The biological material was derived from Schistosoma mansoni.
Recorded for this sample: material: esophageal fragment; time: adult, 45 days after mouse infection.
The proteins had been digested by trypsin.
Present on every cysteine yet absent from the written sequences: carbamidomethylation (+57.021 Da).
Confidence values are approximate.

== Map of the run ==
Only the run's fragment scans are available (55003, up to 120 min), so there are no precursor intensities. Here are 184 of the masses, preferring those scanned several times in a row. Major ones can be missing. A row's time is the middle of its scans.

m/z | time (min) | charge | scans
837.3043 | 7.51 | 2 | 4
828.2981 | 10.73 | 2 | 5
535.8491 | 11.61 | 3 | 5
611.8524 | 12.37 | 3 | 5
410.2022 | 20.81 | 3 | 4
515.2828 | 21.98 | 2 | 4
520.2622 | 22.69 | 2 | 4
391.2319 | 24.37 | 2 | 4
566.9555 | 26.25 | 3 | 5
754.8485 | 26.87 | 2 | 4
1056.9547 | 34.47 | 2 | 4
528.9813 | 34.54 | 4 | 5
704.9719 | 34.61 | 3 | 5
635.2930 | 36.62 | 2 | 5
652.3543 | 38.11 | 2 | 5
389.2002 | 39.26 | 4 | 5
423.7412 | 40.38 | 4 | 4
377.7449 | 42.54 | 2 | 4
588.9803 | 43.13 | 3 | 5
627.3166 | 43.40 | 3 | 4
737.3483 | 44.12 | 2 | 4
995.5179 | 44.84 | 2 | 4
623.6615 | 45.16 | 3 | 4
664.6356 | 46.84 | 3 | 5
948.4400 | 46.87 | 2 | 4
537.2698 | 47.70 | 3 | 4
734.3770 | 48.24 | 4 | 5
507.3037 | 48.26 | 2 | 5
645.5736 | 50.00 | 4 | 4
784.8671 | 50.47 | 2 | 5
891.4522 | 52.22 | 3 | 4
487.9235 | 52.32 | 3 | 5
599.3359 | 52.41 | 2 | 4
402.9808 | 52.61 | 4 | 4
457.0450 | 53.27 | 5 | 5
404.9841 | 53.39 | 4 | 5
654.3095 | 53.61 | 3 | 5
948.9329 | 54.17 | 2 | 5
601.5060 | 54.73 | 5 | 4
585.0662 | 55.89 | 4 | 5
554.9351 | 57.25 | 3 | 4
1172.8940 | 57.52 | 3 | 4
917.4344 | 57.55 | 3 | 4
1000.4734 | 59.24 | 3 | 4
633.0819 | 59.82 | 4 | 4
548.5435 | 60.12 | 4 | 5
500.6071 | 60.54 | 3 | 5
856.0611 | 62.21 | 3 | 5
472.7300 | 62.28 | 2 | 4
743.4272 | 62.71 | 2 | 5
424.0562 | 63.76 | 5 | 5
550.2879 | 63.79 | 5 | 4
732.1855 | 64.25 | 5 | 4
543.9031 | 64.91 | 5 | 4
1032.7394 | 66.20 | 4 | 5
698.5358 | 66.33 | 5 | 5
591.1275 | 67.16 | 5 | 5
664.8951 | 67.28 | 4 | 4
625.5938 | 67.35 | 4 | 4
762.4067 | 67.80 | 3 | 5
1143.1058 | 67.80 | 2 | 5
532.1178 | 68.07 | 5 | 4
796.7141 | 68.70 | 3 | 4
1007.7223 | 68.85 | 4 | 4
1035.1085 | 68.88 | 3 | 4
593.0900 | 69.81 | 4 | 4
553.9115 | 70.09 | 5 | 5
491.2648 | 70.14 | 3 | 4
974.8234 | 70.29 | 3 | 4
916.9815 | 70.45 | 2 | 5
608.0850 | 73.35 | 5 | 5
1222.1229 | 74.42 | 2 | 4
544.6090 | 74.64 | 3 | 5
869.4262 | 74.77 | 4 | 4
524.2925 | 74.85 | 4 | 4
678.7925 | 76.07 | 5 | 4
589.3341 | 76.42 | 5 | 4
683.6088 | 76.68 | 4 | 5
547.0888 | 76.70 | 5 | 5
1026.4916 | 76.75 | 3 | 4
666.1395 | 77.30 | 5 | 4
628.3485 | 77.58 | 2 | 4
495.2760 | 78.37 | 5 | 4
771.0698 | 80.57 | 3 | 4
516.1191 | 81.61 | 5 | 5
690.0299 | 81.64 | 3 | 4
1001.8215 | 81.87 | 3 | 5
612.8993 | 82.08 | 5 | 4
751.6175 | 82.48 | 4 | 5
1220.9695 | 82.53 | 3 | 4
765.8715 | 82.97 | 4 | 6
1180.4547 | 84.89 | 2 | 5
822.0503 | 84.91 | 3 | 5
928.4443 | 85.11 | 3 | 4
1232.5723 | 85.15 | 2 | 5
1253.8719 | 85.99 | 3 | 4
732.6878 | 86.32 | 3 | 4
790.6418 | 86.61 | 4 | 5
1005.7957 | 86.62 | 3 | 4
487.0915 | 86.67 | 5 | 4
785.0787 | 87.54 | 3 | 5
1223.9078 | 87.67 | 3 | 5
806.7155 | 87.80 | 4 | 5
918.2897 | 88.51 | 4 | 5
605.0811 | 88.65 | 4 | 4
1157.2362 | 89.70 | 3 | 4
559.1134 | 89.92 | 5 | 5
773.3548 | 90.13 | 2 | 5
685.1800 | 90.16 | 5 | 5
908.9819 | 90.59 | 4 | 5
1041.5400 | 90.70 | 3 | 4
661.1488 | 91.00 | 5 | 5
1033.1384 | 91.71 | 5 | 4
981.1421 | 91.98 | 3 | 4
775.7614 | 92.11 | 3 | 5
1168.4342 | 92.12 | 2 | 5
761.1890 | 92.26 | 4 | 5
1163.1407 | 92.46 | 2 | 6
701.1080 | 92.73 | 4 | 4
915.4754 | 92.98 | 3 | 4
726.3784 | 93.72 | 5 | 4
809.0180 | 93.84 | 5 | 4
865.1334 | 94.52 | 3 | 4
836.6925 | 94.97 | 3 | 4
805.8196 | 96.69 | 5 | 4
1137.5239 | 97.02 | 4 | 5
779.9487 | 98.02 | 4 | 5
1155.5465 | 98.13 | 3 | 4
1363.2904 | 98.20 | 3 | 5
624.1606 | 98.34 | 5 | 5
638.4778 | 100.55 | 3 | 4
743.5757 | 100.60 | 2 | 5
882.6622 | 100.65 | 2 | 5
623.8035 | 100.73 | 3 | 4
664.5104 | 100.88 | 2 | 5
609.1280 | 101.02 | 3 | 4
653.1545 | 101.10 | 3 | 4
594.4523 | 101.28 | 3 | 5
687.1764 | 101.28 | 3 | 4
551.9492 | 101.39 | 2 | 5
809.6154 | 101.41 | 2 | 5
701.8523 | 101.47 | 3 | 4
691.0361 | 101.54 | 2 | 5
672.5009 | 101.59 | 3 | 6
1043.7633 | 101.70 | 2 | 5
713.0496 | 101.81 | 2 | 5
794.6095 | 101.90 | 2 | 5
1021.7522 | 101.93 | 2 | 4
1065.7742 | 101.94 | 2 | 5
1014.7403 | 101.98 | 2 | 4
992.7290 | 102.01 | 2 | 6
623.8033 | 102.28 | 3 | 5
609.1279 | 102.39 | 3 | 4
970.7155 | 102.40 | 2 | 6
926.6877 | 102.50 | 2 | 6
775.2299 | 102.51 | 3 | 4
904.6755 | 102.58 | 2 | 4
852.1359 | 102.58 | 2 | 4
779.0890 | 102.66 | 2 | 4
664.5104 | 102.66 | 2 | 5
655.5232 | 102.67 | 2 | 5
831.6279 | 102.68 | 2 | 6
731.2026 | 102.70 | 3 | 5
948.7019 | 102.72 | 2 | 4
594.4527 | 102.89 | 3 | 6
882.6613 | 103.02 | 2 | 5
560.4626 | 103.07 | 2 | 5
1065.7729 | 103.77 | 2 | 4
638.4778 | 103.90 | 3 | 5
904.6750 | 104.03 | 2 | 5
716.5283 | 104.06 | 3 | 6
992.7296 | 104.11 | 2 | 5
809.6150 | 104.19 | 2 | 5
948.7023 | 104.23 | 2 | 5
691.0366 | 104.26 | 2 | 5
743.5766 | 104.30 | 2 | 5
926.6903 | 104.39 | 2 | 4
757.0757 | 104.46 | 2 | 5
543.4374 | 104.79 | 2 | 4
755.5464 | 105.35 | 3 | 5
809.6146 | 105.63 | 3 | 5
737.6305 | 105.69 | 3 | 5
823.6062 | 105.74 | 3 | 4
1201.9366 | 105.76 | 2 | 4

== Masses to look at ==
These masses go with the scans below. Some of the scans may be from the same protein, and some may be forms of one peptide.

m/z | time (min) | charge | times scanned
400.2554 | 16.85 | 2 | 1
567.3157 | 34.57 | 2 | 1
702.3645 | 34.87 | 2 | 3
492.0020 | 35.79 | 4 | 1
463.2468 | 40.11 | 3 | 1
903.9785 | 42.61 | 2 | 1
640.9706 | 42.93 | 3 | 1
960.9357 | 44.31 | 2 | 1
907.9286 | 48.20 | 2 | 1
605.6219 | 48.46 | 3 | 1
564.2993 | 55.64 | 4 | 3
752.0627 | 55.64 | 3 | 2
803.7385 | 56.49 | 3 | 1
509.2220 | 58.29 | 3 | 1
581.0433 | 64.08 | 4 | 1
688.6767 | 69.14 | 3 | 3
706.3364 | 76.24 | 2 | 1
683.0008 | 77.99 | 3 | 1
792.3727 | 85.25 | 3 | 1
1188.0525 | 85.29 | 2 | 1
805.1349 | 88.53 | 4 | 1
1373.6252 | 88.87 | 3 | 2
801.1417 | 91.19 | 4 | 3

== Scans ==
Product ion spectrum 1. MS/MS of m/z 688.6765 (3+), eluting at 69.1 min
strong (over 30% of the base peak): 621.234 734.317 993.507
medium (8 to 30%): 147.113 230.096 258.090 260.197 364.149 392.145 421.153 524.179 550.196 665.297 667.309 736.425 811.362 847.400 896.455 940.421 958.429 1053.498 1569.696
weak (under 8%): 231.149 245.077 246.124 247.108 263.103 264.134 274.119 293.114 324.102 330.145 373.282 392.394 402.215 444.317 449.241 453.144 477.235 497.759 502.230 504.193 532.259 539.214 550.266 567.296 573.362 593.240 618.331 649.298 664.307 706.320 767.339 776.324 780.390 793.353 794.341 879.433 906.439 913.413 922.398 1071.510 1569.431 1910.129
Explained peaks:
147.113,y1
260.197,y2
373.282,y3
444.317,y4
573.362,y5
736.425,y6
896.455,y7
993.507,y8
567.296,b4
811.362,b6
958.429,b7
1071.510,b8
879.433,y7-17
618.331,y10-18^2
274.119,b2-18
402.215,b3-18
550.266,b4-17
664.307,b5-18
665.297,b5-17
793.353,b6-18
794.341,b6-17
940.421,b7-18
1053.498,b8-18
264.134,a2
230.096,int. PC-28
245.077,int. DE
258.090,int. PC
263.103,int. FD
293.114,int. YE
324.102,int. CY
364.149,int. YEA
392.145,int. FDE
421.153,int. PCY
453.144,int. CYE
477.235,int. YEAI
524.179,int. CYEA
539.214,int. FDEF
550.196,int. PCYE
621.234,int. PCYEA
734.317,int. PCYEAI
Call: QYKFDEFLPCYEAILK - high, 99%

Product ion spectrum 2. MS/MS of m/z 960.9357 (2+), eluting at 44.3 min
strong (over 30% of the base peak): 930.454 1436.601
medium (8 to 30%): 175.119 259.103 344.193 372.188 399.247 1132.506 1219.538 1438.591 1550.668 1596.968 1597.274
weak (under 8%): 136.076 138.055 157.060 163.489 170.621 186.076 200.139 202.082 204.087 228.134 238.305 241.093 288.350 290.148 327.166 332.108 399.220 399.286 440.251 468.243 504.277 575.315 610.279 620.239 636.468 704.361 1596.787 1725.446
Explained peaks:
175.119,y1
290.148,y2
504.277,y4
575.315,y5
704.361,y6
930.454,y8
1132.506,y10
1219.538,y11
610.279,y11^2
1436.601,y13
259.103,b3
372.188,b4
241.093,b3-18
468.243,b5-17
344.193,a4
200.139,int. NL-28
202.082,int. SN
228.134,int. NL
Call: GSNLIGCSSDPEEATLDR - high, 99%

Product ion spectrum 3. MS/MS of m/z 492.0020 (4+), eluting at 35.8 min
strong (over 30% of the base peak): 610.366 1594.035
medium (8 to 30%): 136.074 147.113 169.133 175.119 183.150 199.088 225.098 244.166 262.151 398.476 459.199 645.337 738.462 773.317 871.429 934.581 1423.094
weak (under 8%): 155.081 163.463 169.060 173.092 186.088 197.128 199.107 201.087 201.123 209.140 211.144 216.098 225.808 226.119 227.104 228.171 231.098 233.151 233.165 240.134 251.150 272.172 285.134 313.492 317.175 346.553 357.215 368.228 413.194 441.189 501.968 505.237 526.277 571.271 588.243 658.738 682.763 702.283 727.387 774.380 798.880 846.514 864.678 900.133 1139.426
Explained peaks:
175.119,y1
272.172,y2
610.366,y5
738.462,y6
934.581,y8
225.098,b2
459.199,b4
588.243,b5
702.283,b6
773.317,b7
368.228,y3-17
441.189,b4-18
Call: HSSFENAEEPVKPQLPR - high, 99%

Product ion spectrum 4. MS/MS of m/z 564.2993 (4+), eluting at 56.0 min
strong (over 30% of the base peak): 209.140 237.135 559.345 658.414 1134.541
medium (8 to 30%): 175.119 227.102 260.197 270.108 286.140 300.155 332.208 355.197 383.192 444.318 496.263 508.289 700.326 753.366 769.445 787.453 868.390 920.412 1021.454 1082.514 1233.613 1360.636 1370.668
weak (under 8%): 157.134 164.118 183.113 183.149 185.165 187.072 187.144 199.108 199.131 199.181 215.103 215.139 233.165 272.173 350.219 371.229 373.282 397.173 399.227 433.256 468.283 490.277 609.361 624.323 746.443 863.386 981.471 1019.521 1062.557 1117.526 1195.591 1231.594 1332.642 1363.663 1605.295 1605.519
Explained peaks:
260.197,y2
373.282,y3
187.144,y3^2
444.318,y4
559.345,y5
658.414,y6
787.453,y7
237.135,b2
350.219,b3
508.289,b5
1370.668,b12
769.445,y7-18
332.208,b3-18
433.256,b4-18
490.277,b5-18
209.140,a2
187.072,int. GE
199.108,int. PE-28
215.103,int. VD
215.139,int. LT
227.102,int. PE
286.140,int. VDA
300.155,int. DAI
371.229,int. VLTG
399.227,int. VDAI
Call: HVLTGYGERLEDPEVDAILK - high, 99%

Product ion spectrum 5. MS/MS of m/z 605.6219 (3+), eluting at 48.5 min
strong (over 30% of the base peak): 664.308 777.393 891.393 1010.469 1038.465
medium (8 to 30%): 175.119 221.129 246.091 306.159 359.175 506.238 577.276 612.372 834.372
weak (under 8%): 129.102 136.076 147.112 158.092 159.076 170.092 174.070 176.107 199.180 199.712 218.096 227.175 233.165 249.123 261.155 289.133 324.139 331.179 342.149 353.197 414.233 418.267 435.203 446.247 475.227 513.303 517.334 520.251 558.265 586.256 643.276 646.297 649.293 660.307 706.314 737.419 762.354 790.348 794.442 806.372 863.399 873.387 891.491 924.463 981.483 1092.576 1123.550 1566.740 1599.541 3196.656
Explained peaks:
175.119,y1
306.159,y2
435.203,y3
506.238,y4
577.276,y5
664.308,y6
777.393,y7
924.463,y8
981.483,y9
1566.740,y14
249.123,b2
520.251,b4
649.293,b5
706.314,b6
834.372,b7
891.393,b8
1038.465,b9
158.092,y1-17
289.133,y2-17
646.297,y6-18
873.387,b8-18
221.129,a2
863.399,a8
1010.469,a9
159.076,int. SA
Call: TFDREGQGFISAAEMR - high, 99%

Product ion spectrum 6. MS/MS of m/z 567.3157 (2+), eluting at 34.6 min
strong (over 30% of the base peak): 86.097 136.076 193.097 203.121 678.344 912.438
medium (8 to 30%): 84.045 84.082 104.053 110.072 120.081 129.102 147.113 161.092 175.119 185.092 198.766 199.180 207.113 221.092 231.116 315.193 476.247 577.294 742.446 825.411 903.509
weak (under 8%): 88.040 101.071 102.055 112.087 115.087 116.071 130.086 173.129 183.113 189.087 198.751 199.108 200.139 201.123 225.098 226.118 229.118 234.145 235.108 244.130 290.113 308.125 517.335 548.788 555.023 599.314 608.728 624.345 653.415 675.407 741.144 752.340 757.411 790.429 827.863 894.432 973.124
Explained peaks:
147.113,y1
675.407,y6
790.429,y7
903.509,y8
231.116,b2
129.102,y1-18
130.086,y1-17
203.121,a2
84.082,imm(K-17)
86.097,imm(L/I)
88.040,imm(D)
104.053,imm(M)
Call: MVLDTADKLK - fairly high, 90%

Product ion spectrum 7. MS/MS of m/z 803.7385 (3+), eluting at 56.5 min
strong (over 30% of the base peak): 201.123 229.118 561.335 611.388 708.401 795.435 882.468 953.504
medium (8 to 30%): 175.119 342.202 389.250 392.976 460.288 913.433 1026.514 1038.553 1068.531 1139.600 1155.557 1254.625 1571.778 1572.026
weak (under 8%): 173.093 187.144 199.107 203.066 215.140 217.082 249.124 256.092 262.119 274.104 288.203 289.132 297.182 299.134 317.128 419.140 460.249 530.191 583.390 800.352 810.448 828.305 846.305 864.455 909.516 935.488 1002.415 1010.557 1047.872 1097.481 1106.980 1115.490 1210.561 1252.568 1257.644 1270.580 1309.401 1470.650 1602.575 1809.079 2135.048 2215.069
Explained peaks:
175.119,y1
288.203,y2
389.250,y3
460.288,y4
561.335,y5
708.401,y6
795.435,y7
882.468,y8
953.504,y9
1068.531,y10
1155.557,y11
1270.580,y12
229.118,b2
342.202,b3
611.388,b5
909.516,b8
1038.553,b9
1139.600,b10
1254.625,b11
864.455,y8-18
935.488,y9-18
201.123,a2
583.390,a5
1010.557,a9
173.093,int. TA
187.144,int. TI-28
203.066,int. DS
215.140,int. TI
217.082,int. TD
249.124,int. FT
256.092,int. SDA-18
274.104,int. SDA
299.134,int. PSN
419.140,int. TDSD
Call: DLLLRPSNETDSDASSFTATIR - high, 99%

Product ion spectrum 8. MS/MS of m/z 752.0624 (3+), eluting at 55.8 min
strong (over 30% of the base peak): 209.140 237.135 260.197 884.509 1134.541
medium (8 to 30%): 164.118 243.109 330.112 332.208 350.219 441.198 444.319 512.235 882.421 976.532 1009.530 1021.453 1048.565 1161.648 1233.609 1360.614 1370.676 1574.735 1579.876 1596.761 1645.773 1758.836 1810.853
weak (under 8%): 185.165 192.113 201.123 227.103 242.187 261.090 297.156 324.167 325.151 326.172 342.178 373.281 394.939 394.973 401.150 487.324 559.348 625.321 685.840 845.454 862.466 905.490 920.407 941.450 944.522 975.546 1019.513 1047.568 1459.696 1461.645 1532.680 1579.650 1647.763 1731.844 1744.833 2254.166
The same neutral mass as scan 4, in a different charge state and at about the same time. The peaks in common include scan 4's b2, b3, b12, y2, y3, y4 and y5.
Explained peaks:
260.197,y2
373.281,y3
444.319,y4
559.348,y5
884.509,y8
1009.530,y18^2
237.135,b2
350.219,b3
1370.676,b12
685.840,b12^2
1596.761,b14
1810.853,b16
941.450,b17^2
242.187,y2-18
332.208,b3-18
209.140,a2
2254.166,precursor
227.103,int. PE
326.172,int. PEV
441.198,int. DPEV
512.235,int. PEVDA
625.321,int. PEVDAI
Call: HVLTGYGERLEDPEVDAILK - fairly high, 90%

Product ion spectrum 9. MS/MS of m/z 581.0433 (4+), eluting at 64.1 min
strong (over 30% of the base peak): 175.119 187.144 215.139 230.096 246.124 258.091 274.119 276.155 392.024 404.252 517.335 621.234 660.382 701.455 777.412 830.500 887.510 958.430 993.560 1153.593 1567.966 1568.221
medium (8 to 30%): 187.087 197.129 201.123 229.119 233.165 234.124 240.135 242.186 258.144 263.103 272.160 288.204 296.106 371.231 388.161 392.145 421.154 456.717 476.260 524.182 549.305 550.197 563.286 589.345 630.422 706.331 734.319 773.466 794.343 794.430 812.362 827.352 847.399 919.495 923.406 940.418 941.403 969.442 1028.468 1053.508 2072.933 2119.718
Relative to scan 1, the neutral mass is about 257.14 Da heavier. Shared peaks include scan 1's b7. Moved by the same mass: scan 1's y1 to 404.252 (y3 here), y2 to 517.335 (y4 here), y3 to 630.422 (y5 here), y4 to 701.455 (y6 here), y5 to 830.500 (y7 here).
Explained peaks:
276.155,y2
404.252,y3
517.335,y4
630.422,y5
701.455,y6
830.500,y7
993.560,y8
1153.593,y9
958.430,b7
258.144,y2-18
274.119,b2-18
794.343,b6-17
940.418,b7-18
941.403,b7-17
1053.508,b8-18
371.231,int. LKE
392.145,int. FDE
421.154,int. PCY
524.182,int. CYEA
550.197,int. PCYE
621.234,int. PCYEA
734.319,int. PCYEAI
Call: QYKFDEFLPCYEAILKEK - high, 99%

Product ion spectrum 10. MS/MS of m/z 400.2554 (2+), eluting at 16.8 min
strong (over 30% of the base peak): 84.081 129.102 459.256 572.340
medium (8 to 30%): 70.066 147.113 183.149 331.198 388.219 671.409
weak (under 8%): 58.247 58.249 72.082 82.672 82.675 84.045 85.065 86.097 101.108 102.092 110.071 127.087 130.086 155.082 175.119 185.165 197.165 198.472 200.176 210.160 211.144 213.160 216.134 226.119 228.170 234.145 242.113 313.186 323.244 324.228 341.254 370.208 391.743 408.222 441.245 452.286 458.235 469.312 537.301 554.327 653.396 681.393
Explained peaks:
147.113,y1
234.145,y2
331.198,y3
388.219,y4
459.256,y5
572.340,y6
671.409,y7
228.170,b2
341.254,b3
469.312,b5
653.396,b7
129.102,y1-18
130.086,y1-17
216.134,y2-18
313.186,y3-18
370.208,y4-18
441.245,y5-18
554.327,y6-18
210.160,b2-18
211.144,b2-17
323.244,b3-18
324.228,b3-17
452.286,b5-17
101.108,a1
200.176,a2
391.743,precursor-17^2
127.087,int. GP-28
155.082,int. GP
185.165,int. VL-28
213.160,int. VL
226.119,int. AGP
242.113,int. GPS
70.066,imm(P)
72.082,imm(V)
84.081,imm(K-17)
86.097,imm(L/I)
Call: KVLAGPSK - high, 99%

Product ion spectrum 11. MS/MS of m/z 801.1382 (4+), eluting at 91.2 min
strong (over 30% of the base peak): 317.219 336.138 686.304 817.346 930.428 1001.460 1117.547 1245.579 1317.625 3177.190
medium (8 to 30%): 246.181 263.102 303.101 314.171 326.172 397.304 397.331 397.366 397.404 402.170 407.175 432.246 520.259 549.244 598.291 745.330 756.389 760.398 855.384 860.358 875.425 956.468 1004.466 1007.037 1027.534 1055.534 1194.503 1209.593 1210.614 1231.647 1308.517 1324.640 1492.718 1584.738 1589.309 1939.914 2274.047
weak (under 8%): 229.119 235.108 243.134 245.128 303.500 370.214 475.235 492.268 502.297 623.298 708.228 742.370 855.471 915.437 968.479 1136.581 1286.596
Explained peaks:
246.181,y2
317.219,y3
432.246,y4
314.171,b3
956.468,b8
1055.534,b9
1317.625,b11
Call: AEIEDIREVFDLFDFWDGRDGMIDAVK - fairly high, 90%
Probable second peptide in the scan: GMFALLPLDTFSHGILENPFALMHQMDR, 4+, precursor 801.15. Ions: b3 336.138, b4 407.175, b5 520.259, y4 549.244, y5 686.304, y6 817.346, y7 930.428, y8 1001.460, y10 1245.579

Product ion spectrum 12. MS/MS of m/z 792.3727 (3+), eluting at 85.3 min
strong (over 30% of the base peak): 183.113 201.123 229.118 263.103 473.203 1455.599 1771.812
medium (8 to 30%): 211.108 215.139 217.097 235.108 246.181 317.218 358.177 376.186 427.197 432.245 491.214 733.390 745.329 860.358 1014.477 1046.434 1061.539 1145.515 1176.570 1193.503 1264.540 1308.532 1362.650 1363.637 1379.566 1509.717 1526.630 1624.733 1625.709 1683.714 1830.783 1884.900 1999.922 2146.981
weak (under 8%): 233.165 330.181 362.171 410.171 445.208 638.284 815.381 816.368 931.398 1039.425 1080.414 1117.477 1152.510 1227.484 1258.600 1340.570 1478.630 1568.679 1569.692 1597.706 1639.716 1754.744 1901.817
Against scan 11, this peptide measures about 826.43 Da lighter. Recurring here: that scan's y2, y3 and y4.
Explained peaks:
246.181,y2
317.218,y3
432.245,y4
733.390,y7
1061.539,y10
1176.570,y11
1362.650,y12
1509.717,y13
1624.733,y14
1771.812,y15
1884.900,y16
1999.922,y17
2146.981,y18
229.118,b2
376.186,b3
491.214,b4
1830.783,b15
211.108,b2-18
358.177,b3-18
473.203,b4-18
201.123,a2
235.108,int. FD-28
263.103,int. FD
362.171,int. VFD
410.171,int. FDF
Call: EVFDLFDFWDGRDGMIDAVK - high, 99%

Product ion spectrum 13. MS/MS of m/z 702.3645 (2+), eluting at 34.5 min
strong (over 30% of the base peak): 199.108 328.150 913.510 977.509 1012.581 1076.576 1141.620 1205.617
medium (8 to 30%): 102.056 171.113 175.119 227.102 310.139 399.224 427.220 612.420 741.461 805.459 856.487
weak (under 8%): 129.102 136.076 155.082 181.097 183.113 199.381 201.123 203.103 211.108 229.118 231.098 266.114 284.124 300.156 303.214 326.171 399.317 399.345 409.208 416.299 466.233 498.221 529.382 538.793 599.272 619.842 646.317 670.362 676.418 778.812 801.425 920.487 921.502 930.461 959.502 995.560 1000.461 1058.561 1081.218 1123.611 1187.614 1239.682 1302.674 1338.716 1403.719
Explained peaks:
175.119,y1
303.214,y2
416.299,y3
529.382,y4
676.418,y5
805.459,y6
920.487,y7
977.509,y8
1076.576,y9
538.793,y9^2
1205.617,y10
1302.674,y11
199.108,b2
328.150,b3
427.220,b4
599.272,b6
612.420,y5-64
741.461,y6-64
856.487,y7-64
913.510,y8-64
959.502,y8-18
1012.581,y9-64
1058.561,y9-18
1141.620,y10-64
1187.614,y10-18
181.097,b2-18
310.139,b3-18
409.208,b4-18
466.233,b5-18
171.113,a2
300.156,a3
399.224,a4
670.362,precursor-64^2
1403.719,precursor
201.123,int. EV-28
211.108,int. EV-18
227.102,int. PE
229.118,int. EV
326.171,int. PEV
498.221,int. PEVGD
102.056,imm(E)
Call: TPEVGDEM(+15.99)LLKR - high, 99%

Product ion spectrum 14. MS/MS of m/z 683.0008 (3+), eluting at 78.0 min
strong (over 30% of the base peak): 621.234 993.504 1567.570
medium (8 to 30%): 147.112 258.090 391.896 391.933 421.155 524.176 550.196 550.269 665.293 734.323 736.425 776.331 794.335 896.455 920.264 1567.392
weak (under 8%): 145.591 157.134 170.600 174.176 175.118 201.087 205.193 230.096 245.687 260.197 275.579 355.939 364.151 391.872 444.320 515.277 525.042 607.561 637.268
Relative to scan 1, this peptide measures about 17.03 Da lighter. Recurring here: scan 1's y1, y2, y4, y6, y7 and y8. Moved by the same mass: that scan's b4 to 550.269, b6 to 794.335.
Explained peaks:
147.112,y1
260.197,y2
444.320,y4
736.425,y6
896.455,y7
993.504,y8
550.269,b4
665.293,b5
794.335,b6
776.331,b6-18
364.151,int. YEA
421.155,int. PCY
550.196,int. PCYE
621.234,int. PCYEA
734.323,int. PCYEAI
Call: (-17.03)-QYKFDEFLPCYEAILK - high, 99%

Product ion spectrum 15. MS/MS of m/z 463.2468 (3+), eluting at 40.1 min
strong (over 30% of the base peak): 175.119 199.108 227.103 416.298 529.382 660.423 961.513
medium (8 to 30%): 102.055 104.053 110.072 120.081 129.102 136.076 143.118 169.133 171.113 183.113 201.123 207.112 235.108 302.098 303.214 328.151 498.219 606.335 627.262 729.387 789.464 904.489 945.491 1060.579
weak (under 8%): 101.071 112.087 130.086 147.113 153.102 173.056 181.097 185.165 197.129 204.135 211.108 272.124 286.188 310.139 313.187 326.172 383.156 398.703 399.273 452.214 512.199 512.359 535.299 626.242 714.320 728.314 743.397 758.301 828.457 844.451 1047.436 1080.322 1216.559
Relative to scan 13, this peptide measures about 16.00 Da lighter. Shared peaks include that scan's b2, b3, y1, y2, y3 and y4. Moved by the same mass: scan 13's y5 to 660.423, y6 to 789.464, y7 to 904.489, y8 to 961.513, y9 to 1060.579.
Explained peaks:
175.119,y1
303.214,y2
416.298,y3
529.382,y4
660.423,y5
789.464,y6
904.489,y7
961.513,y8
1060.579,y9
199.108,b2
328.151,b3
728.314,b7
286.188,y2-17
399.273,y3-17
512.359,y4-17
181.097,b2-18
310.139,b3-18
171.113,a2
173.056,int. GD
227.103,int. PE
272.124,int. VGD
302.098,int. GDE
326.172,int. PEV
498.219,int. PEVGD
627.262,int. PEVGDE
102.055,imm(E)
104.053,imm(M)
112.087,imm(R-17)
Call: TPEVGDEMLLKR - high, 99%

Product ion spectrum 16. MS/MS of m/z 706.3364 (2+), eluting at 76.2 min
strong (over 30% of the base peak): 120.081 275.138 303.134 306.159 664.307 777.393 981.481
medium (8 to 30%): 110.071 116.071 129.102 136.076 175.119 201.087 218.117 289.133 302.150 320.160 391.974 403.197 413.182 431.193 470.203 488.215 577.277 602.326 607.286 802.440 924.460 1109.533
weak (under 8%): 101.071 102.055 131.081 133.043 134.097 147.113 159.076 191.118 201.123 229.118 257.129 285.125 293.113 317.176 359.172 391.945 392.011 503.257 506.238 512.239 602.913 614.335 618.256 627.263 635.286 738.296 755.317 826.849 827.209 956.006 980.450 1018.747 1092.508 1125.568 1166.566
Explained peaks: none
Call: no peptide assigned

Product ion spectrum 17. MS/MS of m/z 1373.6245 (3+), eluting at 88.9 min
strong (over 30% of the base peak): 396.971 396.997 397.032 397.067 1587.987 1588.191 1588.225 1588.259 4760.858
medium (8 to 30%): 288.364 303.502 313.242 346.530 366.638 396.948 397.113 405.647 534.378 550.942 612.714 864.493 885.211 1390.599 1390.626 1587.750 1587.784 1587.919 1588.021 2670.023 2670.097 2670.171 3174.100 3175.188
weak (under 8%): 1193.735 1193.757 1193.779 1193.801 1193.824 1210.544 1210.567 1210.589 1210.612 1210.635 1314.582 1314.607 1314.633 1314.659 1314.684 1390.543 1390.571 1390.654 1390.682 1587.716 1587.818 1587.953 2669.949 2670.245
Explained peaks: none
Call: no reliable match

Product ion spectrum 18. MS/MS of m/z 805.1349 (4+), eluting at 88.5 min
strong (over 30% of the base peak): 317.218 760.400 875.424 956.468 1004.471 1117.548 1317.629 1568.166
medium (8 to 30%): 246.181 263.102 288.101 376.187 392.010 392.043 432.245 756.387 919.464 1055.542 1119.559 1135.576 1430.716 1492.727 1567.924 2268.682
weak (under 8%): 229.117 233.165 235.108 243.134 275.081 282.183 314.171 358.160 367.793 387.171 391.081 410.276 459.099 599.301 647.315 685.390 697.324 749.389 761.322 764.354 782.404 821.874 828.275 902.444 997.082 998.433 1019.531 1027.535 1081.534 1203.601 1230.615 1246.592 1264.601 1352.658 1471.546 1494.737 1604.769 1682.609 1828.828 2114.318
Against scan 11, this peptide measures about 15.99 Da heavier. Shared peaks include that scan's b3, b8, b9, b11, y2, y3 and y4.
Explained peaks:
246.181,y2
317.218,y3
432.245,y4
749.389,y7
314.171,b3
956.468,b8
1055.542,b9
1317.629,b11
1430.716,b12
685.390,y7-64
1004.471,b16-18^2
1027.535,a9
358.160,int. IED
376.187,int. EVF
Call: AEIEDIREVFDLFDFWDGRDGM(+15.99)IDAVK - fairly high, 90%

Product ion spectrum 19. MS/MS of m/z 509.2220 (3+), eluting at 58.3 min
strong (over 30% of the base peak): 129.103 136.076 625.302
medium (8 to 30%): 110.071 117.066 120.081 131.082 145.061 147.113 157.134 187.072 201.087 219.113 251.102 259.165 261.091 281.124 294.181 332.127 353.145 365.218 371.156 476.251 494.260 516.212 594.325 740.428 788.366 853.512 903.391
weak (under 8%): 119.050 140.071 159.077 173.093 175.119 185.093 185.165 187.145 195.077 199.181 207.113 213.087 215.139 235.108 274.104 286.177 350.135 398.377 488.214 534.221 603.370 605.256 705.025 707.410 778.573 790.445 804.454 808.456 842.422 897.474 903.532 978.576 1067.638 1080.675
Explained peaks:
147.113,y1
294.181,y2
365.218,y3
494.260,y4
625.302,y5
788.366,y6
903.391,y7
129.103,y1-18
476.251,y4-18
213.087,b2-18
371.156,b4-18
534.221,b5-18
605.256,b6-18
131.082,int. TG-28
159.077,int. TG
173.093,int. EA-28
187.072,int. AD
201.087,int. EA
207.113,int. YA-28
219.113,int. AF
235.108,int. YA
261.091,int. ME
332.127,int. MEA
350.135,int. YAD
120.081,imm(F)
136.076,imm(Y)
Call: ETGTYADYMEAFK - high, 99%

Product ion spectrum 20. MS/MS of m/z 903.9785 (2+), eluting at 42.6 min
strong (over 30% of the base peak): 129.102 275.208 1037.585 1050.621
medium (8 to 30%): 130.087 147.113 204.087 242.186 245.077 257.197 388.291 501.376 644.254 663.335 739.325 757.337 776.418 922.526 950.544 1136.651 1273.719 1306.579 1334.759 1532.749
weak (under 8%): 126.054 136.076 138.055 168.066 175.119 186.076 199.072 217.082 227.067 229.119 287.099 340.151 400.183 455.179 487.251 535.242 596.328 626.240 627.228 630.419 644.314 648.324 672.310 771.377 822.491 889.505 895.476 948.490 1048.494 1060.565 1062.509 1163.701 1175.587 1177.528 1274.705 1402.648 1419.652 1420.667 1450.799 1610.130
Explained peaks:
147.113,y1
275.208,y2
388.291,y3
501.376,y4
630.419,y5
922.526,y7
1050.621,y8
1163.701,y9
1334.759,y11
245.077,b2
644.254,b6
757.337,b7
1048.494,b9
1177.528,b10
1306.579,b11
1419.652,b12
1532.749,b13
129.102,y1-18
130.087,y1-17
257.197,y2-18
227.067,b2-18
340.151,b3-18
455.179,b4-18
626.240,b6-18
627.228,b6-17
739.325,b7-18
1402.648,b12-17
217.082,a2
229.119,int. DL
242.186,int. IK
287.099,int. DGN
400.183,int. LDGN
535.242,int. YEEL
136.076,imm(Y)
1420.667,b12+i
Call: EDLDGNIKYEELIKK - high, 99%

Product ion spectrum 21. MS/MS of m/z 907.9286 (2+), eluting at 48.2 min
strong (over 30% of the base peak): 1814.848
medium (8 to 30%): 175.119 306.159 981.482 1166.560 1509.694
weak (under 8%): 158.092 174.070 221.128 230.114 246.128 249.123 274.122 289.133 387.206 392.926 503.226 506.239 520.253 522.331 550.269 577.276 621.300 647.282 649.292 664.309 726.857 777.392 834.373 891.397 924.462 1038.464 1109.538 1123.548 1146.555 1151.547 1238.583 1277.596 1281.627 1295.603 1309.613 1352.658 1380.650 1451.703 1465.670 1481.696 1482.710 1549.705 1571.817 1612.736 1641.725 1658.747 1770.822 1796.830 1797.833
Same neutral mass as scan 5, at another charge and at about the same time. Recurring here: that scan's y1, y2, y4, y5, y6, y7, y8 and y9.
Explained peaks:
175.119,y1
306.159,y2
506.239,y4
577.276,y5
664.309,y6
777.392,y7
924.462,y8
981.482,y9
1109.538,y10
1166.560,y11
1295.603,y12
1451.703,y13
249.123,b2
520.253,b4
649.292,b5
834.373,b7
891.397,b8
1038.464,b9
1151.547,b10
1238.583,b11
1309.613,b12
1380.650,b13
1509.694,b14
158.092,y1-17
289.133,y2-17
647.282,y6-17
1277.596,y12-18
1549.705,y14-17
503.226,b4-17
221.128,a2
621.300,a5
1123.548,a10
1281.627,a12
1352.658,a13
1481.696,a14
1814.848,precursor
230.114,int. SAA
1482.710,a14+i
Call: TFDREGQGFISAAEMR - high, 99%

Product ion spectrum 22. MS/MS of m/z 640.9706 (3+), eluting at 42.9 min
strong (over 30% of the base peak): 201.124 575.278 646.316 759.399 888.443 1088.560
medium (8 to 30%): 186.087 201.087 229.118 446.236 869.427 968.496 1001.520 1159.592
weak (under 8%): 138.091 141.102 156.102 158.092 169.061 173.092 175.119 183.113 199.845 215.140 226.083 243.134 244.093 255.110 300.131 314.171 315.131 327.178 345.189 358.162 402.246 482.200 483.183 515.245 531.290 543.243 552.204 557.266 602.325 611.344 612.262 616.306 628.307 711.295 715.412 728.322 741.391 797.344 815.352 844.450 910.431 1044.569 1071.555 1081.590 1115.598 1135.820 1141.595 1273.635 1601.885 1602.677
Explained peaks: none
Call: no reliable match

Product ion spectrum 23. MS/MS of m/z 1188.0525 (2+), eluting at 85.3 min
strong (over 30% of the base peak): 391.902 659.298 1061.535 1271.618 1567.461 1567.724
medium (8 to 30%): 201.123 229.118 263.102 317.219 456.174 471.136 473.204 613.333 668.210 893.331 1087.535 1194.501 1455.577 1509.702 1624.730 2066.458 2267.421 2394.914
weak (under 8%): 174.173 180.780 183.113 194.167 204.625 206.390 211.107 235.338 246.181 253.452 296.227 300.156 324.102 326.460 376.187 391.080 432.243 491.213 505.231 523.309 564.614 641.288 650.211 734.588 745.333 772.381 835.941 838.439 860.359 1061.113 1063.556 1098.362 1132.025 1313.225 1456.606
Same neutral mass as scan 12, at another charge and at about the same time. Recurring here: scan 12's b3, b4, y2, y3, y4, y10, y13 and y14.
Explained peaks:
246.181,y2
317.219,y3
432.243,y4
1061.535,y10
1509.702,y13
1624.730,y14
229.118,b2
376.187,b3
491.213,b4
211.107,b2-18
473.204,b4-18
201.123,a2
300.156,int. IDA
Call: EVFDLFDFWDGRDGMIDAVK - fairly high, 90%

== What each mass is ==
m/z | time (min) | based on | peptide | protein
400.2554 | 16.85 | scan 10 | KVLAGPSK | Putative myosin light chain 1 (A0A3Q0KF84)
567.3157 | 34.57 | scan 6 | MVLDTADKLK | Uncharacterized protein (A0A3Q0KJH5)
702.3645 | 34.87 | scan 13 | TPEVGDEM(+15.99)LLKR | Uncharacterized protein (A0A3Q0KJH5)
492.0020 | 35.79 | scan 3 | HSSFENAEEPVKPQLPR | Putative fh1/fh2 domains-containing protein (Formin homolog overexpressed in spleen) (Fhos) (A0A5K4ETQ4)
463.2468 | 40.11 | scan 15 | TPEVGDEMLLKR | Uncharacterized protein (A0A3Q0KJH5)
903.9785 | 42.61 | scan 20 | EDLDGNIKYEELIKK | Putative myosin light chain 1 (A0A3Q0KF84)
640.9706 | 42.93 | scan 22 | unlabelled | -
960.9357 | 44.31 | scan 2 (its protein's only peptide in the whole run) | GSNLIGCSSDPEEATLDR | Putative geranylgeranyl transferase type I beta subunit (A0A3Q0KH23) (rests on one peptide)
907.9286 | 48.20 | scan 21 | TFDREGQGFISAAEMR | Putative myosin light chain 1 (A0A3Q0KF84)
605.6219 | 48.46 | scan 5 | TFDREGQGFISAAEMR | Putative myosin light chain 1 (A0A3Q0KF84)
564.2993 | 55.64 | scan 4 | HVLTGYGERLEDPEVDAILK | Putative myosin light chain 1 (A0A3Q0KF84)
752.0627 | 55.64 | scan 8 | HVLTGYGERLEDPEVDAILK | Putative myosin light chain 1 (A0A3Q0KF84)
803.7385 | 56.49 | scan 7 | DLLLRPSNETDSDASSFTATIR | Putative fh1/fh2 domains-containing protein (Formin homolog overexpressed in spleen) (Fhos) (A0A5K4ETQ4)
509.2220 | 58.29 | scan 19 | ETGTYADYMEAFK | Putative myosin light chain 1 (A0A3Q0KF84)
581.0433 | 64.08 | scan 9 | QYKFDEFLPCYEAILKEK | Putative myosin light chain 1 (A0A3Q0KF84)
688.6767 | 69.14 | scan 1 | QYKFDEFLPCYEAILK | Putative myosin light chain 1 (A0A3Q0KF84)
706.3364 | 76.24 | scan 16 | unlabelled | -
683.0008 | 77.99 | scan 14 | (-17.03)-QYKFDEFLPCYEAILK | Putative myosin light chain 1 (A0A3Q0KF84)
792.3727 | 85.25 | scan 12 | EVFDLFDFWDGRDGMIDAVK | Putative myosin light chain 1 (A0A3Q0KF84)
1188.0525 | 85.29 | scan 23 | EVFDLFDFWDGRDGMIDAVK | Putative myosin light chain 1 (A0A3Q0KF84)
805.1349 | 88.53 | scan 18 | AEIEDIREVFDLFDFWDGRDGM(+15.99)IDAVK | Putative myosin light chain 1 (A0A3Q0KF84)
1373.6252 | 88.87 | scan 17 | unlabelled | -
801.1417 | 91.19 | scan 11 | AEIEDIREVFDLFDFWDGRDGMIDAVK | Putative myosin light chain 1 (A0A3Q0KF84)

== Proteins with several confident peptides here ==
- Scans 1, 4, 5, 8, 9, 10, 11, 12, 14, 18, 19, 20, 21 and 23: 9 peptides of Putative myosin light chain 1 (A0A3Q0KF84). These scans cover residues 7-33, 63-129 and 135-156 of its 156 residues.
- Scans 3 and 7: 2 peptides of Putative fh1/fh2 domains-containing protein (Formin homolog overexpressed in spleen) (Fhos) (A0A5K4ETQ4). These scans cover residues 709-725 and 1362-1383 of its 1490 residues.
- Scans 6, 13 and 15: 2 peptides of Uncharacterized protein (A0A3Q0KJH5). These scans cover residues 21-42 of its 94 residues.